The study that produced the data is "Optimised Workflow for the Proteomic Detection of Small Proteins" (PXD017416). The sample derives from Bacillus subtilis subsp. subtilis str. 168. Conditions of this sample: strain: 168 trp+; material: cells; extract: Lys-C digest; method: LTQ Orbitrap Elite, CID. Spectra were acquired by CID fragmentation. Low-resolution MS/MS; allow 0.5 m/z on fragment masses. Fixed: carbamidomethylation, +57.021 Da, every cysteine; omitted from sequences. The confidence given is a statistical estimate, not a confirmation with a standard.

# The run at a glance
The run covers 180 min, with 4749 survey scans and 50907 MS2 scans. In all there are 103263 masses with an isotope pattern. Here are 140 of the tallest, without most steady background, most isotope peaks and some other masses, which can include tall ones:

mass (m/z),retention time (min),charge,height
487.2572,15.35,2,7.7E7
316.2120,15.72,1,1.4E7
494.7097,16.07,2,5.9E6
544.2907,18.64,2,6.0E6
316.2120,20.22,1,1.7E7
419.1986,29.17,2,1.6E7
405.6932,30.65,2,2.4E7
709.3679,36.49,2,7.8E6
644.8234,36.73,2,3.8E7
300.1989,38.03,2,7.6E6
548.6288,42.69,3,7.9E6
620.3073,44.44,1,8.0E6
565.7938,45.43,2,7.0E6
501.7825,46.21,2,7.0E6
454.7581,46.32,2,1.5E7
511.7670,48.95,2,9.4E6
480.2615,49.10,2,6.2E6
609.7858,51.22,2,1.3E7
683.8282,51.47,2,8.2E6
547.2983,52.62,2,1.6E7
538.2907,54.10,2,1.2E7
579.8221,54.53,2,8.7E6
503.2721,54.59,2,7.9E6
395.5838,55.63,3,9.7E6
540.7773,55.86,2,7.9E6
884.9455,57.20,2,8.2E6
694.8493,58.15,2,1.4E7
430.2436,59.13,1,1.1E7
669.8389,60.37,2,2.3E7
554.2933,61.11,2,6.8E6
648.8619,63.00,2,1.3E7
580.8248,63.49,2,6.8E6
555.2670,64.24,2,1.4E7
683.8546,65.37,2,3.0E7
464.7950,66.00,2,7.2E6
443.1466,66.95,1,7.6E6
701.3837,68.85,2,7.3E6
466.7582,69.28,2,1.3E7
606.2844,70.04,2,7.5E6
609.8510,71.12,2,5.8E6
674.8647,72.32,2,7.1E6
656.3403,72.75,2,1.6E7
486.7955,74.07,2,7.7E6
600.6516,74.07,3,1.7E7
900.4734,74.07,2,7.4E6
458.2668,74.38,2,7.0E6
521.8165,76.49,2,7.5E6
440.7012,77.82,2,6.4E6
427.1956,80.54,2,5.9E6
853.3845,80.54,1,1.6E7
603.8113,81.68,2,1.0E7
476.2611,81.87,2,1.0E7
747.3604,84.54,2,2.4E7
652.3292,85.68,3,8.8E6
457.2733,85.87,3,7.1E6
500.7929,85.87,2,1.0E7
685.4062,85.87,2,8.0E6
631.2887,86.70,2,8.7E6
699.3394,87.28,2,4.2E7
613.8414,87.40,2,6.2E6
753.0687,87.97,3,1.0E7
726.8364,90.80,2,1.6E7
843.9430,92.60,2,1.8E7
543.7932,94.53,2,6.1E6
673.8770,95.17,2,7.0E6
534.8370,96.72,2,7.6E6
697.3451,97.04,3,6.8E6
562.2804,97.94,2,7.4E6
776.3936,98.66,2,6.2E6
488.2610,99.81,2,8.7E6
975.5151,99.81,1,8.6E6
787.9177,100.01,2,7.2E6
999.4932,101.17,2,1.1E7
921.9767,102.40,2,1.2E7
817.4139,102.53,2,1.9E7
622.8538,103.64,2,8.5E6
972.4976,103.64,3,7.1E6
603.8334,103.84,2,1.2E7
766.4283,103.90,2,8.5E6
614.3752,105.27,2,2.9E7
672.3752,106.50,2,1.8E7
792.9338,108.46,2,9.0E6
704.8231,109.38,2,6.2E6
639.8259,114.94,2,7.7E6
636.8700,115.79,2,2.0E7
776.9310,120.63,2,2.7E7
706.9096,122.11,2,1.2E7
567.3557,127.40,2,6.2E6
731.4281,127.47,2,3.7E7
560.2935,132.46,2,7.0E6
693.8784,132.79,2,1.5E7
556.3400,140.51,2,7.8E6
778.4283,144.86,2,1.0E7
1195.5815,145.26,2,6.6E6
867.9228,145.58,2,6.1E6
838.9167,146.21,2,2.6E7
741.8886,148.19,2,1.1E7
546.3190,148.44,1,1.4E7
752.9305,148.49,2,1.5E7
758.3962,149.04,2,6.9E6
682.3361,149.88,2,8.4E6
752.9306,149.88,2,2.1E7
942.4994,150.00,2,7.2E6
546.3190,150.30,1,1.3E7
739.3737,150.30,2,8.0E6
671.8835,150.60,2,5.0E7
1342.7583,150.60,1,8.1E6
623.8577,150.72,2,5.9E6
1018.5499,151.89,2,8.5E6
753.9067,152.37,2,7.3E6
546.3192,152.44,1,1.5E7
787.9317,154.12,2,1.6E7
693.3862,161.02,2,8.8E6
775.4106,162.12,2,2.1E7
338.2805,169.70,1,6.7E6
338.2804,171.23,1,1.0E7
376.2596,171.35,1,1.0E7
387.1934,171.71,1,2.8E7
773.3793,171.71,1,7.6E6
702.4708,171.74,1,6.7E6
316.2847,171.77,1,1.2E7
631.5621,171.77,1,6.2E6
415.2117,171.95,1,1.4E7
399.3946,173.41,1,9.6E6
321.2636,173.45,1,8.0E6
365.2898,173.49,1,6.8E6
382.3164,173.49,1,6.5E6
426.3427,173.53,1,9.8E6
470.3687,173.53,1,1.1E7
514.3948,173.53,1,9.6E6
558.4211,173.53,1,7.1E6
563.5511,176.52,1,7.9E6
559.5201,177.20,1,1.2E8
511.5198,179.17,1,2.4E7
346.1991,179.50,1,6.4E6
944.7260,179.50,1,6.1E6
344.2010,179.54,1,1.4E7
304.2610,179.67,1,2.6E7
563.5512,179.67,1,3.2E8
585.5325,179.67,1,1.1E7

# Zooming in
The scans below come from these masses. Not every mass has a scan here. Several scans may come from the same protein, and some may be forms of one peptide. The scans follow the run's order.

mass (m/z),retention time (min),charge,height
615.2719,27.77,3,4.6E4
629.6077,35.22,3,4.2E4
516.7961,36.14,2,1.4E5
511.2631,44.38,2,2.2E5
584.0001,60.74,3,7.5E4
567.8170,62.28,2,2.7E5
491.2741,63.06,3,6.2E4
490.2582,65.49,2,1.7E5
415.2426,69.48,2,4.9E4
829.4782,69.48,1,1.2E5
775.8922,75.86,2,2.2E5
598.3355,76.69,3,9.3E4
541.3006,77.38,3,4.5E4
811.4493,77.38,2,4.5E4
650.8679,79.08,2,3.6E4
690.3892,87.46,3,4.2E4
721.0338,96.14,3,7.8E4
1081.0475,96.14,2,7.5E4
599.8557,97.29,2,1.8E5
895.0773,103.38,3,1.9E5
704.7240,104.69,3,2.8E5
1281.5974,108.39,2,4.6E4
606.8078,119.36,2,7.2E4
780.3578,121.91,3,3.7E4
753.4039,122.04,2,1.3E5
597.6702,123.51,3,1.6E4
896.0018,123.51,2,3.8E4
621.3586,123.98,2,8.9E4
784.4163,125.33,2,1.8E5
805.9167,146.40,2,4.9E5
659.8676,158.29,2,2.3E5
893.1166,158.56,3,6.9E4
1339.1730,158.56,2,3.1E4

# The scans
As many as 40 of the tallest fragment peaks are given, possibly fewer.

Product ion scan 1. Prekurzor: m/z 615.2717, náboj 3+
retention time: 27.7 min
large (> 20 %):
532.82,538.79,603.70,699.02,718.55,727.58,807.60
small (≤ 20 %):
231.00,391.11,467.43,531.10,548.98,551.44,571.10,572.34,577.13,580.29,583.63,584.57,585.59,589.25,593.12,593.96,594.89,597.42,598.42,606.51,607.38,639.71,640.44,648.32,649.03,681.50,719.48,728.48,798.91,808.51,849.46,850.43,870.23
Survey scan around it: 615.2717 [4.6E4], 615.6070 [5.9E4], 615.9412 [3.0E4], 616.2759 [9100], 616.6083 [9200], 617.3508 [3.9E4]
Peptide: DDCGTQAYHDHGIVQK
Probability: 99%
Protein: Delta-aminolevulinic acid dehydratase (hemB, P30950)
What each peak is: y6 = 681.50; y8++ = 467.43; y10++ = 584.57; y11++ = 648.32; y12++ = 699.02; y13++ = 727.58; y14++ = 807.60; y14+++ = 538.79; y15+++ = 577.13; b2 = 231.00; b3 = 391.11; b15++ = 849.46; y13-H2O++ = 718.55; b5-H2O = 531.10; y9++ or b5 = 548.98

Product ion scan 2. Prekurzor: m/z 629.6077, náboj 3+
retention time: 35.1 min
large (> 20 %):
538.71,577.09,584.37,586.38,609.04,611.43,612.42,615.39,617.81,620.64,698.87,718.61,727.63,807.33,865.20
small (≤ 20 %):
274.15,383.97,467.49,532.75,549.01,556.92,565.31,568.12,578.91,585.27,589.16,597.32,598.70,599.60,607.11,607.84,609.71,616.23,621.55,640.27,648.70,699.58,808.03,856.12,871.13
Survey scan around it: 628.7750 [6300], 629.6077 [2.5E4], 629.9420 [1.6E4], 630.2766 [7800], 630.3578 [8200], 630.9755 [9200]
Against scan 1, this peptide measures about 43.01 Da heavier. The peaks in common include scan 1's y8++, y10++, y11++, y12++, y13++ and y15+++. Moved by the same mass, divided by the ion's charge: that scan's b2 to 274.15, b15++ to 871.13.
Peptide: (+43.01)-DDCGTQAYHDHGIVQK
Probability: 75%
Next best: something else, probability 25%
Protein: Delta-aminolevulinic acid dehydratase (hemB, P30950), if the peptide is right
What each peak is: y8++ = 467.49; y9++ = 549.01; y10++ = 584.37; y11++ = 648.70; y12++ = 698.87; y13++ = 727.63; y15++ = 865.20; y15+++ = 577.09; b2 = 274.15; b15++ = 871.13; y15-H2O++ = 856.12; y14+++ or b14+++ = 538.71

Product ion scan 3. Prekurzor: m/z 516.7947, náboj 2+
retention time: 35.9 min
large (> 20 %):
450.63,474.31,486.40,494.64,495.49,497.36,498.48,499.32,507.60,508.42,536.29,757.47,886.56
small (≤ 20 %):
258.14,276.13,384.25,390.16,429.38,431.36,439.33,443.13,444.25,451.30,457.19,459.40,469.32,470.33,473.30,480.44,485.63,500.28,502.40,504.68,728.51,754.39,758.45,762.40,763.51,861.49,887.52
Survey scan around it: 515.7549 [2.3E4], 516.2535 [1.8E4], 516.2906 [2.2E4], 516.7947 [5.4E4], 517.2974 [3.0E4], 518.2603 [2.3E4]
Peptide: RINIPYEK
Probability: 99%
Protein: Ribosome maturation factor RimP (rimP, P32726)
What each peak is: y2 = 276.13; y3 = 439.33; y4 = 536.29; b3 = 384.25; b4 = 497.36; b6 = 757.47; b7 = 886.56; y2-H2O = 258.14; b4-NH3 = 480.44; precursor-H2O++ = 507.60; b6 13C = 758.45; b7 13C = 887.52

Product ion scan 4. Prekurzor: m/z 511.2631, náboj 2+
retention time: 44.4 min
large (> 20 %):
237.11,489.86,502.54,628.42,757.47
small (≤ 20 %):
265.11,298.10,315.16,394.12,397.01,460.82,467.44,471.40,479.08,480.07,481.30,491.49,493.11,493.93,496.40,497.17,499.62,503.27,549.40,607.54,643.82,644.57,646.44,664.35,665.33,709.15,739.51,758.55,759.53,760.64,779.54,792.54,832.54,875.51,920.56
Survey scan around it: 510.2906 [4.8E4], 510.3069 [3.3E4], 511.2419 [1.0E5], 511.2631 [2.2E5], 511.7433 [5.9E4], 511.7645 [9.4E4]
Peptide: TYEPIDGVK
Probability: 98%
Protein: Ribosome maturation factor RimP (rimP, P32726)
What each peak is: y6 = 628.42; y7 = 757.47; b2 = 265.11; b3 = 394.12; a2 = 237.11; precursor-H2O++ = 502.54

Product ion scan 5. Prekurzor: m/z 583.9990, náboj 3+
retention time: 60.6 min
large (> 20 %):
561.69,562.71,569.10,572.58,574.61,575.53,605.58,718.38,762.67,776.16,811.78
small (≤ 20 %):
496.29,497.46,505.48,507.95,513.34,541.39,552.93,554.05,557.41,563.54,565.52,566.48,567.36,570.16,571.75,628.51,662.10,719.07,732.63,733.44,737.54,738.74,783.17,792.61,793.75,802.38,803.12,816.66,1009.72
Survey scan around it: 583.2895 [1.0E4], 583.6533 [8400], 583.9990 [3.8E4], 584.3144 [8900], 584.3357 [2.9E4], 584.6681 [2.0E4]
Peptide: KADLISIGGGTYARSLK
Probability: 99%
Protein: Putative dipeptidase YtjP (ytjP, O34944)
What each peak is: y5 = 574.61; y6 = 737.54; y10 = 1009.72; y10++ = 505.48; y11++ = 561.69; y12++ = 605.58; y13++ = 662.10; y14++ = 718.38; y15++ = 776.16; y16++ = 811.78; b5 = 541.39; b6 = 628.51; y5-NH3 = 557.41; y10-H2O++ = 496.29; a5 = 513.34; b16++ or y16-H2O++ = 802.38

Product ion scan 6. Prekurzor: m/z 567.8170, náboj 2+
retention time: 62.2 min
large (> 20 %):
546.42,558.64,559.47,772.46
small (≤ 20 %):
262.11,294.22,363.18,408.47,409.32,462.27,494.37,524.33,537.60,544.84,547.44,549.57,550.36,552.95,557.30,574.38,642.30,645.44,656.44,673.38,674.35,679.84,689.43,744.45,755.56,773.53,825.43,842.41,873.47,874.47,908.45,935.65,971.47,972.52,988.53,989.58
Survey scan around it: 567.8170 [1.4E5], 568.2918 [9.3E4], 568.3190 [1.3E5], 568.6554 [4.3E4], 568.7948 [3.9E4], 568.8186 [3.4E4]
Peptide: (+43.01)-RFVQVVTDK
Probability: 85%
Next best: something else, probability 15%
Protein: Putative dipeptidase YtjP (ytjP, O34944)
What each peak is: y2 = 262.11; y3 = 363.18; y4 = 462.27; y6 = 689.43; y8 = 935.65; b4 = 574.38; b5 = 673.38; b6 = 772.46; b7 = 873.47; b8 = 988.53; b4-NH3 = 557.30; b5-NH3 = 656.44; b6-NH3 = 755.56; b8-NH3 = 971.47; a5 = 645.44; a6 = 744.45; precursor-H2O++ = 558.64; b5 13C = 674.35; b6 13C = 773.53; b7 13C = 874.47; b8-NH3 13C = 972.52; b8 13C = 989.58

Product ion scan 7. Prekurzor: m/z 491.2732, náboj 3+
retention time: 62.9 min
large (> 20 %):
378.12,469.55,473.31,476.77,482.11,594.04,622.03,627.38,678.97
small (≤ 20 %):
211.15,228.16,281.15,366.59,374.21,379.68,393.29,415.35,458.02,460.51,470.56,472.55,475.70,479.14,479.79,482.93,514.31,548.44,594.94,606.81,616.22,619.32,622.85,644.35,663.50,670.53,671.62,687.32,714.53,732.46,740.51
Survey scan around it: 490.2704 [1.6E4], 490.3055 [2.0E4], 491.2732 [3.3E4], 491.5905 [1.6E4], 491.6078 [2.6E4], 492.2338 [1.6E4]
Peptide: not identified

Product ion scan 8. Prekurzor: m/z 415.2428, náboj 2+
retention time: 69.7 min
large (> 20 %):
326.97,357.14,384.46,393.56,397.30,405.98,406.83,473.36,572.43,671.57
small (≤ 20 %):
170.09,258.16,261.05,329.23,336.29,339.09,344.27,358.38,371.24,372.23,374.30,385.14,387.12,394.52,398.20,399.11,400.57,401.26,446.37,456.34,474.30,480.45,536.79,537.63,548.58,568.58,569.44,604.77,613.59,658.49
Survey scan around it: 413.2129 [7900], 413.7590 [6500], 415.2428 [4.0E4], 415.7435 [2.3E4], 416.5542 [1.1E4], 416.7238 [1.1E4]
Peptide: (+43.01)-DVVVIGGK
Probability: 85%
Next best: something else, probability 15%
Protein: Bacilliredoxin reductase Bdr (bdr, P50736)
What each peak is: y4 = 374.30; y5 = 473.36; y6 = 572.43; y7 = 671.57; y7++ = 336.29; b2 = 258.16; b3 = 357.14; b4 = 456.34; b5 = 569.44; b3-H2O = 339.09; a3 = 329.23; precursor-H2O++ = 405.98; y5 13C = 474.30

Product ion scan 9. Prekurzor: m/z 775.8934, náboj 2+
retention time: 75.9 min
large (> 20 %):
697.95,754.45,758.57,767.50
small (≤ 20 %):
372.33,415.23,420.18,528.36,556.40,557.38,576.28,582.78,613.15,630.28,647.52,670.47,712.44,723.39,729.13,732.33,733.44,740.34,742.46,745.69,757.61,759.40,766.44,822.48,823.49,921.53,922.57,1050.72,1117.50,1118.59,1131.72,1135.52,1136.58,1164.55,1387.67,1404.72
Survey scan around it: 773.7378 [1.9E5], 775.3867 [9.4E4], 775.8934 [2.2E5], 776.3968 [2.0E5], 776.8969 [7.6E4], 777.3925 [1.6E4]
Peptide: (+43.01)-ITENEVVFRSGEK
Probability: 85%
Next best: something else, probability 15%
Protein: Bacilliredoxin reductase Bdr (bdr, P50736)
What each peak is: y4 = 420.18; y5 = 576.28; y6 = 723.39; y7 = 822.48; y8 = 921.53; y10 = 1164.55; y10++ = 582.78; y11++ = 647.52; y12++ = 697.95; b5 = 630.28; b9 = 1131.72; b12 = 1404.72; b5-NH3 = 613.15; b6-NH3 = 712.44; b12-NH3 = 1387.67; y7 13C = 823.49; y8 13C = 922.57

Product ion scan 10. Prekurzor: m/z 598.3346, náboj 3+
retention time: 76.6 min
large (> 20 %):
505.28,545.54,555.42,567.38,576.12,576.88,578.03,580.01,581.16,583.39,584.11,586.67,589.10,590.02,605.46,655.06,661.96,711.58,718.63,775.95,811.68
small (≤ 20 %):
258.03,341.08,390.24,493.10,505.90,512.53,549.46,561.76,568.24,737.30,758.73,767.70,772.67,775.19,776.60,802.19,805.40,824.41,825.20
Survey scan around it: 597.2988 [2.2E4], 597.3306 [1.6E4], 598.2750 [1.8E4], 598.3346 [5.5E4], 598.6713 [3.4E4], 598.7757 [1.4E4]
Compared with scan 5, this peptide measures about 43.01 Da heavier. Recurring here: that scan's y6, y10++, y11++, y12++, y13++, y14++, y15++ and y16++.
Peptide: K(+43.01)ADLISIGGGTYARSLK
Probability: 60%
Next best: (+43.01)-KADLISIGGGTYARSLK, probability 30%
Protein: Putative dipeptidase YtjP (ytjP, O34944)
What each peak is, taking the likeliest candidate: y6 = 737.30; y10++ = 505.28; y11++ = 561.76; y12++ = 605.46; y13++ = 661.96; y14++ = 718.63; y15++ = 775.95; y16++ = 811.68; b3-NH3 = 341.08; b5-NH3 = 567.38; b16++ or b8-NH3 = 824.41; b5-NH3 13C = 568.24

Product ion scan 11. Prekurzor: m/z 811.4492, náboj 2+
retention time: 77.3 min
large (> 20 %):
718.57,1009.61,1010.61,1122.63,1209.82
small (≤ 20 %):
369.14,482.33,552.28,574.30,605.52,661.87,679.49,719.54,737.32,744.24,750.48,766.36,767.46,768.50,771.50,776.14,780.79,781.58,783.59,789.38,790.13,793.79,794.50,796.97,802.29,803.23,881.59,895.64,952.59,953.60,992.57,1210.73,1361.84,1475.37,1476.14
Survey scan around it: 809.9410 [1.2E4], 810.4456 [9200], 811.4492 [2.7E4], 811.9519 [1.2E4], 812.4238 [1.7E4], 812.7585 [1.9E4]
Against scan 5, this peptide measures about 128.09 Da lighter. Shared peaks include scan 5's y5, y6, y10, y12++, y13++, y14++ and y15++.
Peptide: ADLISIGGGTYARSLK
Probability: 99%
Protein: Putative dipeptidase YtjP (ytjP, O34944)
What each peak is: y5 = 574.30; y6 = 737.32; y8 = 895.64; y9 = 952.59; y10 = 1009.61; y11 = 1122.63; y12 = 1209.82; y12++ = 605.52; y13++ = 661.87; y14++ = 718.57; y15++ = 776.14; y10-NH3 = 992.57; b5-H2O = 482.33; b9-H2O = 766.36; precursor-H2O++ = 802.29; y9 13C = 953.60; y10 13C = 1010.61; y12 13C = 1210.73

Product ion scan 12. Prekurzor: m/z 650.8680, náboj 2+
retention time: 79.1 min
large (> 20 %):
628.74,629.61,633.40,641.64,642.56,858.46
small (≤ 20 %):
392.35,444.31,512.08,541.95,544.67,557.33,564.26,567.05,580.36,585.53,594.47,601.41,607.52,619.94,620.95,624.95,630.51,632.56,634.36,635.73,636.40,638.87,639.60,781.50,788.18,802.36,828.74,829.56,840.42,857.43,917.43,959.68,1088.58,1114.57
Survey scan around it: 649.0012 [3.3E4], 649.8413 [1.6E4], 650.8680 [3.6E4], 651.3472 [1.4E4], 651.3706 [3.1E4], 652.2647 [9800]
Peptide: IVK(+43.01)DMNLPLSK
Probability: 90%
Protein: Putative dipeptidase YtjP (ytjP, O34944)
What each peak is: y4 = 444.31; y5 = 557.33; y7 = 802.36; y8 = 917.43; y9 = 1088.58; y10++ = 594.47; b7 = 857.43; b7-NH3 = 840.42; precursor-H2O++ = 641.64

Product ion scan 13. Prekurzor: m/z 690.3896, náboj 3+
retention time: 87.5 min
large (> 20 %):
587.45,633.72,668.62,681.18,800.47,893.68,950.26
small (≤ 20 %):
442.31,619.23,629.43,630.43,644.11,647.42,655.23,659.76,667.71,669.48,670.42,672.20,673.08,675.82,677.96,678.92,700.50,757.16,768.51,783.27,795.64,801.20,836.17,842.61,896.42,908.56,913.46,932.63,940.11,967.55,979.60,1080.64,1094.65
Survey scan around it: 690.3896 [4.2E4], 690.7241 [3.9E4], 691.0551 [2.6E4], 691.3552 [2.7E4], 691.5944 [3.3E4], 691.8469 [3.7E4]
Peptide: GIIDASLLIPHRPNQAEPK
Probability: 99%
Protein: Putative dipeptidase YtjP (ytjP, O34944)
What each peak is: y10++ = 587.45; y12++ = 700.50; y13++ = 757.16; y14++ = 800.47; y15++ = 836.17; y16++ = 893.68; y17++ = 950.26; y17+++ = 633.72; b7 = 670.42; b9 = 896.42; b17++ = 913.46; a5 = 442.31; b12++ or y11++ = 644.11

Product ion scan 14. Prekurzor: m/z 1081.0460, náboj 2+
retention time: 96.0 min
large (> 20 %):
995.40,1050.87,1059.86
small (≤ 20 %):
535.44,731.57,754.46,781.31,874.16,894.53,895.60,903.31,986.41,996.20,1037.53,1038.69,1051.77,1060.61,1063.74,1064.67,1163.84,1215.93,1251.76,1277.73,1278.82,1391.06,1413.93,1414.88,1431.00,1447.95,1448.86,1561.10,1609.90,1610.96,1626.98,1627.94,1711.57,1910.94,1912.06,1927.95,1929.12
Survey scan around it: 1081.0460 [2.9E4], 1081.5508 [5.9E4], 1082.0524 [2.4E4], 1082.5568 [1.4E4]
Peptide: (+43.01)-EGQGGELGINIRYPVTAESK
Probability: 85%
Next best: something else, probability 15%
Protein: Putative dipeptidase YtjP (ytjP, O34944)
What each peak is: y5 = 535.44; y7 = 731.57; y8 = 894.53; y9 = 1050.87; y10 = 1163.84; y11 = 1277.73; y12 = 1391.06; y13 = 1447.95; y14 = 1561.10; y14++ = 781.31; y16++ = 874.16; y19++ = 995.40; b15 = 1626.98; b18 = 1927.95; b8-NH3 = 754.46; b13-NH3 = 1413.93; b15-NH3 = 1609.90; b18-NH3 = 1910.94; y8 13C = 895.60; y9 13C = 1051.77; y11 13C = 1278.82; b13-NH3 13C = 1414.88; y13 13C = 1448.86; b15-NH3 13C = 1610.96; b18-NH3 13C = 1912.06; b18 13C = 1929.12

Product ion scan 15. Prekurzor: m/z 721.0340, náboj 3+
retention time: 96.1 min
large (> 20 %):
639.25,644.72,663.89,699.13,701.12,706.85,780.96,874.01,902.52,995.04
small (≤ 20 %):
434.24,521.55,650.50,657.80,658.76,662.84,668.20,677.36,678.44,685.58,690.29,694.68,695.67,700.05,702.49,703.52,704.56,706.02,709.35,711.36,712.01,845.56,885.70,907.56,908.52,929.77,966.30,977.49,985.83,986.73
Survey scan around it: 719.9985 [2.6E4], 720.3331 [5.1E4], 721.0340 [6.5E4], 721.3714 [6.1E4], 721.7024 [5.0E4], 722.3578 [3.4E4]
Peptide: (+43.01)-EGQGGELGINIRYPVTAESK
Probability: 35%
Next best: something else, probability 65%
Protein: Putative dipeptidase YtjP (ytjP, O34944), if the peptide is right
What each peak is: y4 = 434.24; y11++ = 639.25; y14++ = 780.96; y15++ = 845.56; y16++ = 874.01; y17++ = 902.52; y19++ = 995.04; y19+++ = 663.89; b13-H2O++ = 706.85

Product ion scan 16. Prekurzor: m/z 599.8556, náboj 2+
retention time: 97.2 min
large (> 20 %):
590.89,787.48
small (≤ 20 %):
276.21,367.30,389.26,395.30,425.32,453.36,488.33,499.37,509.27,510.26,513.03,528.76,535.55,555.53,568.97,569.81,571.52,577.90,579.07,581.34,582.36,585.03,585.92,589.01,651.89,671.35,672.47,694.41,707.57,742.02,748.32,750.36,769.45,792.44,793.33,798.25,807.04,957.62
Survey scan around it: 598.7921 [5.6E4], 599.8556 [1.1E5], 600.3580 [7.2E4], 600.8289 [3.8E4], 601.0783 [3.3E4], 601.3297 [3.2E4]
Peptide: QIGIDALVIEK
Probability: 99%
Protein: Bacilliredoxin reductase Bdr (bdr, P50736)
What each peak is: y2 = 276.21; y3 = 389.26; y4 = 488.33; y6 = 672.47; y7 = 787.48; y9 = 957.62; b4-NH3 = 395.30; b5-NH3 = 510.26; b6-NH3 = 581.34; b7-NH3 = 694.41; b8-NH3 = 793.33; precursor-H2O++ = 590.89

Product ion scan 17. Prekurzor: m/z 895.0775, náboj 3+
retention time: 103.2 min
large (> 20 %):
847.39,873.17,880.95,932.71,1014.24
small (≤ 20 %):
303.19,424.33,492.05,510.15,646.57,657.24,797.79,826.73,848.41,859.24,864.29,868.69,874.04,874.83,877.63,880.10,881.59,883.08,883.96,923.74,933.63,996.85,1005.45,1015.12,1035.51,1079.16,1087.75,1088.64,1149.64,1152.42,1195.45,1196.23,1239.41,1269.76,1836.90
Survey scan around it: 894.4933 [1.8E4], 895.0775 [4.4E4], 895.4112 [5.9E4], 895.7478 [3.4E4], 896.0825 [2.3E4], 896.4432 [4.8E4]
Peptide: (+43.01)-YSSEFYGPFRDAANSTPQFGDRK
Probability: 90%
Protein: Delta-aminolevulinic acid dehydratase (hemB, P30950)
What each peak is: y2 = 303.19; y7 = 847.39; y7++ = 424.33; y9 = 1035.51; y10 = 1149.64; y12++ = 646.57; y17++ = 932.71; y18++ = 1014.24; y19++ = 1087.75; y20++ = 1152.42; y21++ = 1195.45; y22++ = 1239.41; y22+++ = 826.73; b4 = 510.15; b5 = 657.24; b7 = 877.63; b15++ = 868.69; b16 = 1836.90; b4-H2O = 492.05; b7-H2O or b15-H2O++ = 859.24; y7 13C = 848.41

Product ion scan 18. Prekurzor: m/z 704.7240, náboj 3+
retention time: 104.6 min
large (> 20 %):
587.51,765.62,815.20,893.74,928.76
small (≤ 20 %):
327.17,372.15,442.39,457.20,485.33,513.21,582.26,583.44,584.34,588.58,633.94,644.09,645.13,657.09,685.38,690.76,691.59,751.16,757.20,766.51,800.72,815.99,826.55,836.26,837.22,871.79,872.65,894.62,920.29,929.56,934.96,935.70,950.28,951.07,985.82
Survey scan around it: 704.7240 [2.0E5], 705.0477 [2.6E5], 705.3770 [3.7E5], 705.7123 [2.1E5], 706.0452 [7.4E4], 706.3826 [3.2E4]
Peptide: (+43.01)-GIIDASLLIPHRPNQAEPK
Probability: 35%
Next best: something else, probability 65%
Protein: Putative dipeptidase YtjP (ytjP, O34944), if the peptide is right
What each peak is: y11++ = 644.09; y13++ = 757.20; y14++ = 800.72; y15++ = 836.26; y16++ = 893.74; y17++ = 950.28; b3 = 327.17; b4 = 442.39; b5 = 513.21; b8 = 826.55; b17++ = 934.96; b6-H2O = 582.26; a5 = 485.33; y10++ or b11++ = 587.51

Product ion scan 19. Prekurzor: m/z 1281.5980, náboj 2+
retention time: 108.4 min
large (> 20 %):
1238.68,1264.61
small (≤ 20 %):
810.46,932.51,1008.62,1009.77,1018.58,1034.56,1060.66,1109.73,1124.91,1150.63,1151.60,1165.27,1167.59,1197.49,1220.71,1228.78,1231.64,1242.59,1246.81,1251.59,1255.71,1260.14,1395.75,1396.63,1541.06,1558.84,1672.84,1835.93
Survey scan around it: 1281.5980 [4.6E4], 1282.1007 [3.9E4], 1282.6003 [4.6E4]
Peptide: (+43.01)-GNVVNSIYNYPTHQTFFSSSEK
Probability: 80%
Next best: something else, probability 20%
Protein: Bacilliredoxin reductase Bdr (bdr, P50736), if the peptide is right
What each peak is: y8 = 932.51; y9 = 1060.66; y12 = 1395.75; y13 = 1558.84; y14 = 1672.84; y15 = 1835.93; b10 = 1167.59; b11 = 1264.61; b10-NH3 = 1150.63; b11-H2O = 1246.81; y12 13C = 1396.63

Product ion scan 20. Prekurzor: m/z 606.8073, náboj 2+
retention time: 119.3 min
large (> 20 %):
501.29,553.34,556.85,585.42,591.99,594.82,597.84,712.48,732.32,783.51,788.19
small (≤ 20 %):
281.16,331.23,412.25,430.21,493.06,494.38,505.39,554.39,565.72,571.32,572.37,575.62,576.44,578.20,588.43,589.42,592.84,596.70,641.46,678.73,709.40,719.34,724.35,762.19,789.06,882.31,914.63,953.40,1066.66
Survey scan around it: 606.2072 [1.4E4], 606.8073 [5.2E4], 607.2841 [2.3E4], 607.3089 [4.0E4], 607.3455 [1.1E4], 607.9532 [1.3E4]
Peptide: (+43.01)-GPTMAAFYALK
Probability: 90%
Protein: Putative dipeptidase YtjP (ytjP, O34944)
What each peak is: y3 = 331.23; y4 = 494.38; y5 = 641.46; y6 = 712.48; y7 = 783.51; y8 = 914.63; y10++ = 556.85; b4 = 430.21; b5 = 501.29; b6 = 572.37; b7 = 719.34; b8 = 882.31; b9 = 953.40; b10 = 1066.66; b3-H2O = 281.16; b4-H2O = 412.25; precursor-H2O++ = 597.84

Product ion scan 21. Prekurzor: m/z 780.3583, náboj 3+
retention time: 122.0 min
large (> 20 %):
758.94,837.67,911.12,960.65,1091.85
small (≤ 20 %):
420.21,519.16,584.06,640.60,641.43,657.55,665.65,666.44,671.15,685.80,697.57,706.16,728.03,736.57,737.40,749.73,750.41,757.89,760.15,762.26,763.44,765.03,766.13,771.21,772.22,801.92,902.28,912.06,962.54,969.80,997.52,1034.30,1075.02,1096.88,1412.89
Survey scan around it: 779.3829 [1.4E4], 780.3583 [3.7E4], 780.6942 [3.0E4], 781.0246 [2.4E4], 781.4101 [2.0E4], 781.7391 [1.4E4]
Peptide: (+43.01)-NDFVFAMTGYHPDHQFLEK
Probability: 90%
Protein: Bacilliredoxin reductase Bdr (bdr, P50736)
What each peak is: y10++ = 657.55; y11++ = 685.80; y12++ = 736.57; y13++ = 801.92; y14++ = 837.67; y15++ = 911.12; y16++ = 960.65; y17++ = 1034.30; y18++ = 1091.85; b3 = 420.21; b4 = 519.16; b5 = 666.44

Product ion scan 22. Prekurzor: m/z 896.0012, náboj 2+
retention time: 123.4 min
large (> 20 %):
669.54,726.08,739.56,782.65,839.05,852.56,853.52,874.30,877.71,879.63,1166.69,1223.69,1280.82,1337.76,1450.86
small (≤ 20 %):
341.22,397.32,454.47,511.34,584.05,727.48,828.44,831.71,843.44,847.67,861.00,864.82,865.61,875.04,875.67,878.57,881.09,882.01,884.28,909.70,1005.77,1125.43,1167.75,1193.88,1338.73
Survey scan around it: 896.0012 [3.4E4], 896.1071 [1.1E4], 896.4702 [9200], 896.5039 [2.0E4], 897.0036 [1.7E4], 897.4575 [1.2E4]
Peptide: (+43.01)-AIIIGGGPCGLSAAIHLK
Probability: 85%
Next best: something else, probability 15%
Protein: Bacilliredoxin reductase Bdr (bdr, P50736)
What each peak is: y3 = 397.32; y7 = 739.56; y8 = 852.56; y9 = 909.70; y11 = 1166.69; y11++ = 584.05; y12 = 1223.69; y13 = 1280.82; y14 = 1337.76; y14++ = 669.54; y15 = 1450.86; y15++ = 726.08; y16++ = 782.65; y17++ = 839.05; b3 = 341.22; b4 = 454.47; b5 = 511.34; y11 13C = 1167.75; y14 13C = 1338.73

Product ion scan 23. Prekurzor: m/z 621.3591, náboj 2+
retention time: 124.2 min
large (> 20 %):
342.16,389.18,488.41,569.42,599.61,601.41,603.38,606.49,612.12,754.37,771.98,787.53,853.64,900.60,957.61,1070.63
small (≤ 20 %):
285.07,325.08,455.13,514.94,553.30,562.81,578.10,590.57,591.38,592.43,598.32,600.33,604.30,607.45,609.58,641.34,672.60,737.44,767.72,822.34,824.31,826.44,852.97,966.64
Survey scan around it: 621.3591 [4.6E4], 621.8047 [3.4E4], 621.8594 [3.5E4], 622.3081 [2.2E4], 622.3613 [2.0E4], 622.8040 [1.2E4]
Compared with scan 16, this peptide measures about 43.01 Da heavier. Recurring here: scan 16's y3, y4, y6, y7 and y9.
Peptide: (+43.01)-QIGIDALVIEK
Probability: 90%
Protein: Bacilliredoxin reductase Bdr (bdr, P50736)
What each peak is: y3 = 389.18; y4 = 488.41; y5 = 601.41; y6 = 672.60; y7 = 787.53; y8 = 900.60; y9 = 957.61; y10 = 1070.63; b2 = 285.07; b3 = 342.16; b6 = 641.34; b7 = 754.37; b8 = 853.64; b9 = 966.64; b3-NH3 = 325.08; b5-NH3 = 553.30; b7-NH3 = 737.44; precursor-H2O++ = 612.12

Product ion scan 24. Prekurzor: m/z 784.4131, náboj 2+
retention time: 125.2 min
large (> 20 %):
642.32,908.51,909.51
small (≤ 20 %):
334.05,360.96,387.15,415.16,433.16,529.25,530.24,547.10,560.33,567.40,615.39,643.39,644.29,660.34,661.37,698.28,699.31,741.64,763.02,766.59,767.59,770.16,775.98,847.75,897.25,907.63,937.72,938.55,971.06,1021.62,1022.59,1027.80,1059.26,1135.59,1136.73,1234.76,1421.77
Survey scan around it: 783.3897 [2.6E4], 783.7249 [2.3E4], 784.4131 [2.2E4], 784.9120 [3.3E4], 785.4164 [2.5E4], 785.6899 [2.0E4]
Peptide: EGFVNIPIMSYAVK
Probability: 99%
Protein: Delta-aminolevulinic acid dehydratase (hemB, P30950)
What each peak is: y5 = 567.40; y6 = 698.28; y8 = 908.51; y9 = 1021.62; y10 = 1135.59; y11 = 1234.76; b3 = 334.05; b4 = 433.16; b6 = 660.34; b4-H2O = 415.16; b5-H2O = 529.25; b5-NH3 = 530.24; b6-H2O = 642.32; b6 13C = 661.37; y8 13C = 909.51; y9 13C = 1022.59; y10 13C = 1136.73

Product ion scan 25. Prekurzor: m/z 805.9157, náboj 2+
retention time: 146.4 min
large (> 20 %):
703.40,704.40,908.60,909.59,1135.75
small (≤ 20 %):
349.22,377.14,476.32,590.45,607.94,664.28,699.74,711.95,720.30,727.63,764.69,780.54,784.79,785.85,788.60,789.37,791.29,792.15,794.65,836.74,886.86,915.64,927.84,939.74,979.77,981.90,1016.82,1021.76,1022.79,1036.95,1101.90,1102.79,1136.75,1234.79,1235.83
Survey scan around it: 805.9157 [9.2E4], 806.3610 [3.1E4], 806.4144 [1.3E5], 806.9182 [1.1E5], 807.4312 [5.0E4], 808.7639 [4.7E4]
Peptide: (+43.01)-EGFVNIPIMSYAVK
Probability: 40%
Next best: something else, probability 60%
Protein: Delta-aminolevulinic acid dehydratase (hemB, P30950), if the peptide is right
What each peak is: y8 = 908.60; y9 = 1021.76; y10 = 1135.75; y11 = 1234.79; y13++ = 720.30; b3 = 377.14; b4 = 476.32; b5 = 590.45; b6 = 703.40; y7-NH3 = 794.65; a3 = 349.22; b6 13C = 704.40; y8 13C = 909.59; y9 13C = 1022.79; y10 13C = 1136.75

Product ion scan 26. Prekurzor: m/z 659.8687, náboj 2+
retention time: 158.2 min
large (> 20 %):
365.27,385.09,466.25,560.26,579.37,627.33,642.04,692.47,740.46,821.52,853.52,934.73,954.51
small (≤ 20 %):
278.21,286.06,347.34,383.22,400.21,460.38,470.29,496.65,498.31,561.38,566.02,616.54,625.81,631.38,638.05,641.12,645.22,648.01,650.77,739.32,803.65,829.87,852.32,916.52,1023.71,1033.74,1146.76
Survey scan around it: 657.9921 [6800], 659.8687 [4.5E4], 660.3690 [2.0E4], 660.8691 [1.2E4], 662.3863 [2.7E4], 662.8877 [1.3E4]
Peptide: (+43.01)-EIVLEILTSMK
Probability: 90%
Protein: Delta-aminolevulinic acid dehydratase (hemB, P30950)
What each peak is: y2 = 278.21; y3 = 365.27; y4 = 466.25; y5 = 579.37; y6 = 692.47; y7 = 821.52; y8 = 934.73; y9 = 1033.74; y10 = 1146.76; b2 = 286.06; b3 = 385.09; b4 = 498.31; b5 = 627.33; b6 = 740.46; b7 = 853.52; b8 = 954.51; y8-H2O = 916.52; b9-H2O = 1023.71; a4 = 470.29; precursor-H2O++ = 650.77

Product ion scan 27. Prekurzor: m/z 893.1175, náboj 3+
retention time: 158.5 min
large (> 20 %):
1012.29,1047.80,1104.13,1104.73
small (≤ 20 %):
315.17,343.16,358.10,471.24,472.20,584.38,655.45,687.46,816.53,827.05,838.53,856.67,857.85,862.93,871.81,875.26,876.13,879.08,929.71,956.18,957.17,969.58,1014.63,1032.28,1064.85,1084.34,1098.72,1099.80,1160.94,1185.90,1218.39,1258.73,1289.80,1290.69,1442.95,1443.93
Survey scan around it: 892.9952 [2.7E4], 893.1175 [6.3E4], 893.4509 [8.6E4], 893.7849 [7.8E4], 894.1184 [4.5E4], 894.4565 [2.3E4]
Peptide: (+43.01)-AGADIIAPSNMMDGFVTVIREALDK
Probability: 35%
Next best: something else, probability 65%
Protein: Delta-aminolevulinic acid dehydratase (hemB, P30950), if the peptide is right
What each peak is: y11 = 1290.69; y15++ = 862.93; y18++ = 1012.29; y19++ = 1047.80; y20++ = 1104.13; y21++ = 1160.94; y22++ = 1218.39; b4 = 358.10; b5 = 471.24; b6 = 584.38; b7 = 655.45

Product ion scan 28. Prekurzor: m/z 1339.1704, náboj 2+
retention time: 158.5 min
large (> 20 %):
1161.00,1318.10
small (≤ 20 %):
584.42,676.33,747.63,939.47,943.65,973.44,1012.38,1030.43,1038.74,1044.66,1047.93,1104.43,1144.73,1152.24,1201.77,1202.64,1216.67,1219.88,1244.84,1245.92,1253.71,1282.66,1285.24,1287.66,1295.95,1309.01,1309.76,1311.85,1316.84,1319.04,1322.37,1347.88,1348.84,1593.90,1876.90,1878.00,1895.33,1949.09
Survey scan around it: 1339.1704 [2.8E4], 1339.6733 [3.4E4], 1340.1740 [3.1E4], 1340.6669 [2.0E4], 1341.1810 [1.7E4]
Peptide: (+43.01)-AGADIIAPSNMMDGFVTVIREALDK
Probability: 35%
Next best: something else, probability 65%
Protein: Delta-aminolevulinic acid dehydratase (hemB, P30950), if the peptide is right
What each peak is: y8 = 943.65; y9 = 1044.66; y12 = 1347.88; y14 = 1593.90; y18++ = 1012.38; y19++ = 1047.93; y21++ = 1161.00; y23++ = 1253.71; b6 = 584.42; y12 13C = 1348.84

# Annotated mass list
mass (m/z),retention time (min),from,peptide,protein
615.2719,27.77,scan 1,DDCGTQAYHDHGIVQK,hemB
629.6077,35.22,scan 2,(+43.01)-DDCGTQAYHDHGIVQK (uncertain),"hemB, if the peptide is right"
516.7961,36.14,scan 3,RINIPYEK,rimP
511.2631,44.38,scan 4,TYEPIDGVK,rimP
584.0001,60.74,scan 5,KADLISIGGGTYARSLK,ytjP
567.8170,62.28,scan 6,(+43.01)-RFVQVVTDK,ytjP
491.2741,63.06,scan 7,no label,-
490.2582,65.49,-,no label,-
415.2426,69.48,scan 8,(+43.01)-DVVVIGGK,bdr
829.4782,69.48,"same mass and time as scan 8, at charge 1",(+43.01)-DVVVIGGK,bdr
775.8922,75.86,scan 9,(+43.01)-ITENEVVFRSGEK,bdr
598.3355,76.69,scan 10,K(+43.01)ADLISIGGGTYARSLK (site uncertain),ytjP
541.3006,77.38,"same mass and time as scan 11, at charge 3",ADLISIGGGTYARSLK,ytjP
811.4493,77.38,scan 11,ADLISIGGGTYARSLK,ytjP
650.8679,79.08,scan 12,IVK(+43.01)DMNLPLSK,ytjP
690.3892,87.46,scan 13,GIIDASLLIPHRPNQAEPK,ytjP
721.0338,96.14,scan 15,(+43.01)-EGQGGELGINIRYPVTAESK (only a guess),"ytjP, if the peptide is right"
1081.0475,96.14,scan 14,(+43.01)-EGQGGELGINIRYPVTAESK,ytjP
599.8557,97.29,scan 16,QIGIDALVIEK,bdr
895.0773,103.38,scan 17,(+43.01)-YSSEFYGPFRDAANSTPQFGDRK,hemB
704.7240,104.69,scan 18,(+43.01)-GIIDASLLIPHRPNQAEPK (only a guess),"ytjP, if the peptide is right"
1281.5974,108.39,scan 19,(+43.01)-GNVVNSIYNYPTHQTFFSSSEK (uncertain),"bdr, if the peptide is right"
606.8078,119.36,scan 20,(+43.01)-GPTMAAFYALK,ytjP
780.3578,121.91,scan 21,(+43.01)-NDFVFAMTGYHPDHQFLEK,bdr
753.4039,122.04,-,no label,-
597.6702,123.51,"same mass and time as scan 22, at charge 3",(+43.01)-AIIIGGGPCGLSAAIHLK,bdr
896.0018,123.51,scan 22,(+43.01)-AIIIGGGPCGLSAAIHLK,bdr
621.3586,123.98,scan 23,(+43.01)-QIGIDALVIEK,bdr
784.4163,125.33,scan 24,EGFVNIPIMSYAVK,hemB
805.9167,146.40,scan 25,(+43.01)-EGFVNIPIMSYAVK (only a guess),"hemB, if the peptide is right"
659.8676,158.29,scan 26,(+43.01)-EIVLEILTSMK,hemB
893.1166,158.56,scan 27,(+43.01)-AGADIIAPSNMMDGFVTVIREALDK (only a guess),"hemB, if the peptide is right"
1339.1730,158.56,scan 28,(+43.01)-AGADIIAPSNMMDGFVTVIREALDK (only a guess),"hemB, if the peptide is right"

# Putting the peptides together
- Scans 1, 17, 24 and 26: 4 peptides of Delta-aminolevulinic acid dehydratase (hemB, P30950). These scans cover residues 86-101, 182-218 and 293-303 of its 324 residues. Scans 2, 25, 27 and 28 may belong here too.
- Scans 3 and 4: 2 peptides of Ribosome maturation factor RimP (rimP, P32726). These scans cover residues 105-113 and 139-146 of its 156 residues.
- Scans 5, 6, 10, 11, 12, 13, 14 and 20: 7 peptides of Putative dipeptidase YtjP (ytjP, O34944). These scans cover residues 119-140, 185-203, 297-305, 338-357 and 403-419 of its 463 residues. Scans 15 and 18 may belong here too.
- Scans 8, 9, 16, 21, 22 and 23: 5 peptides of Bacilliredoxin reductase Bdr (bdr, P50736). These scans cover residues 6-34, 159-166, 224-236 and 243-261 of its 324 residues. Scan 19 may belong here too.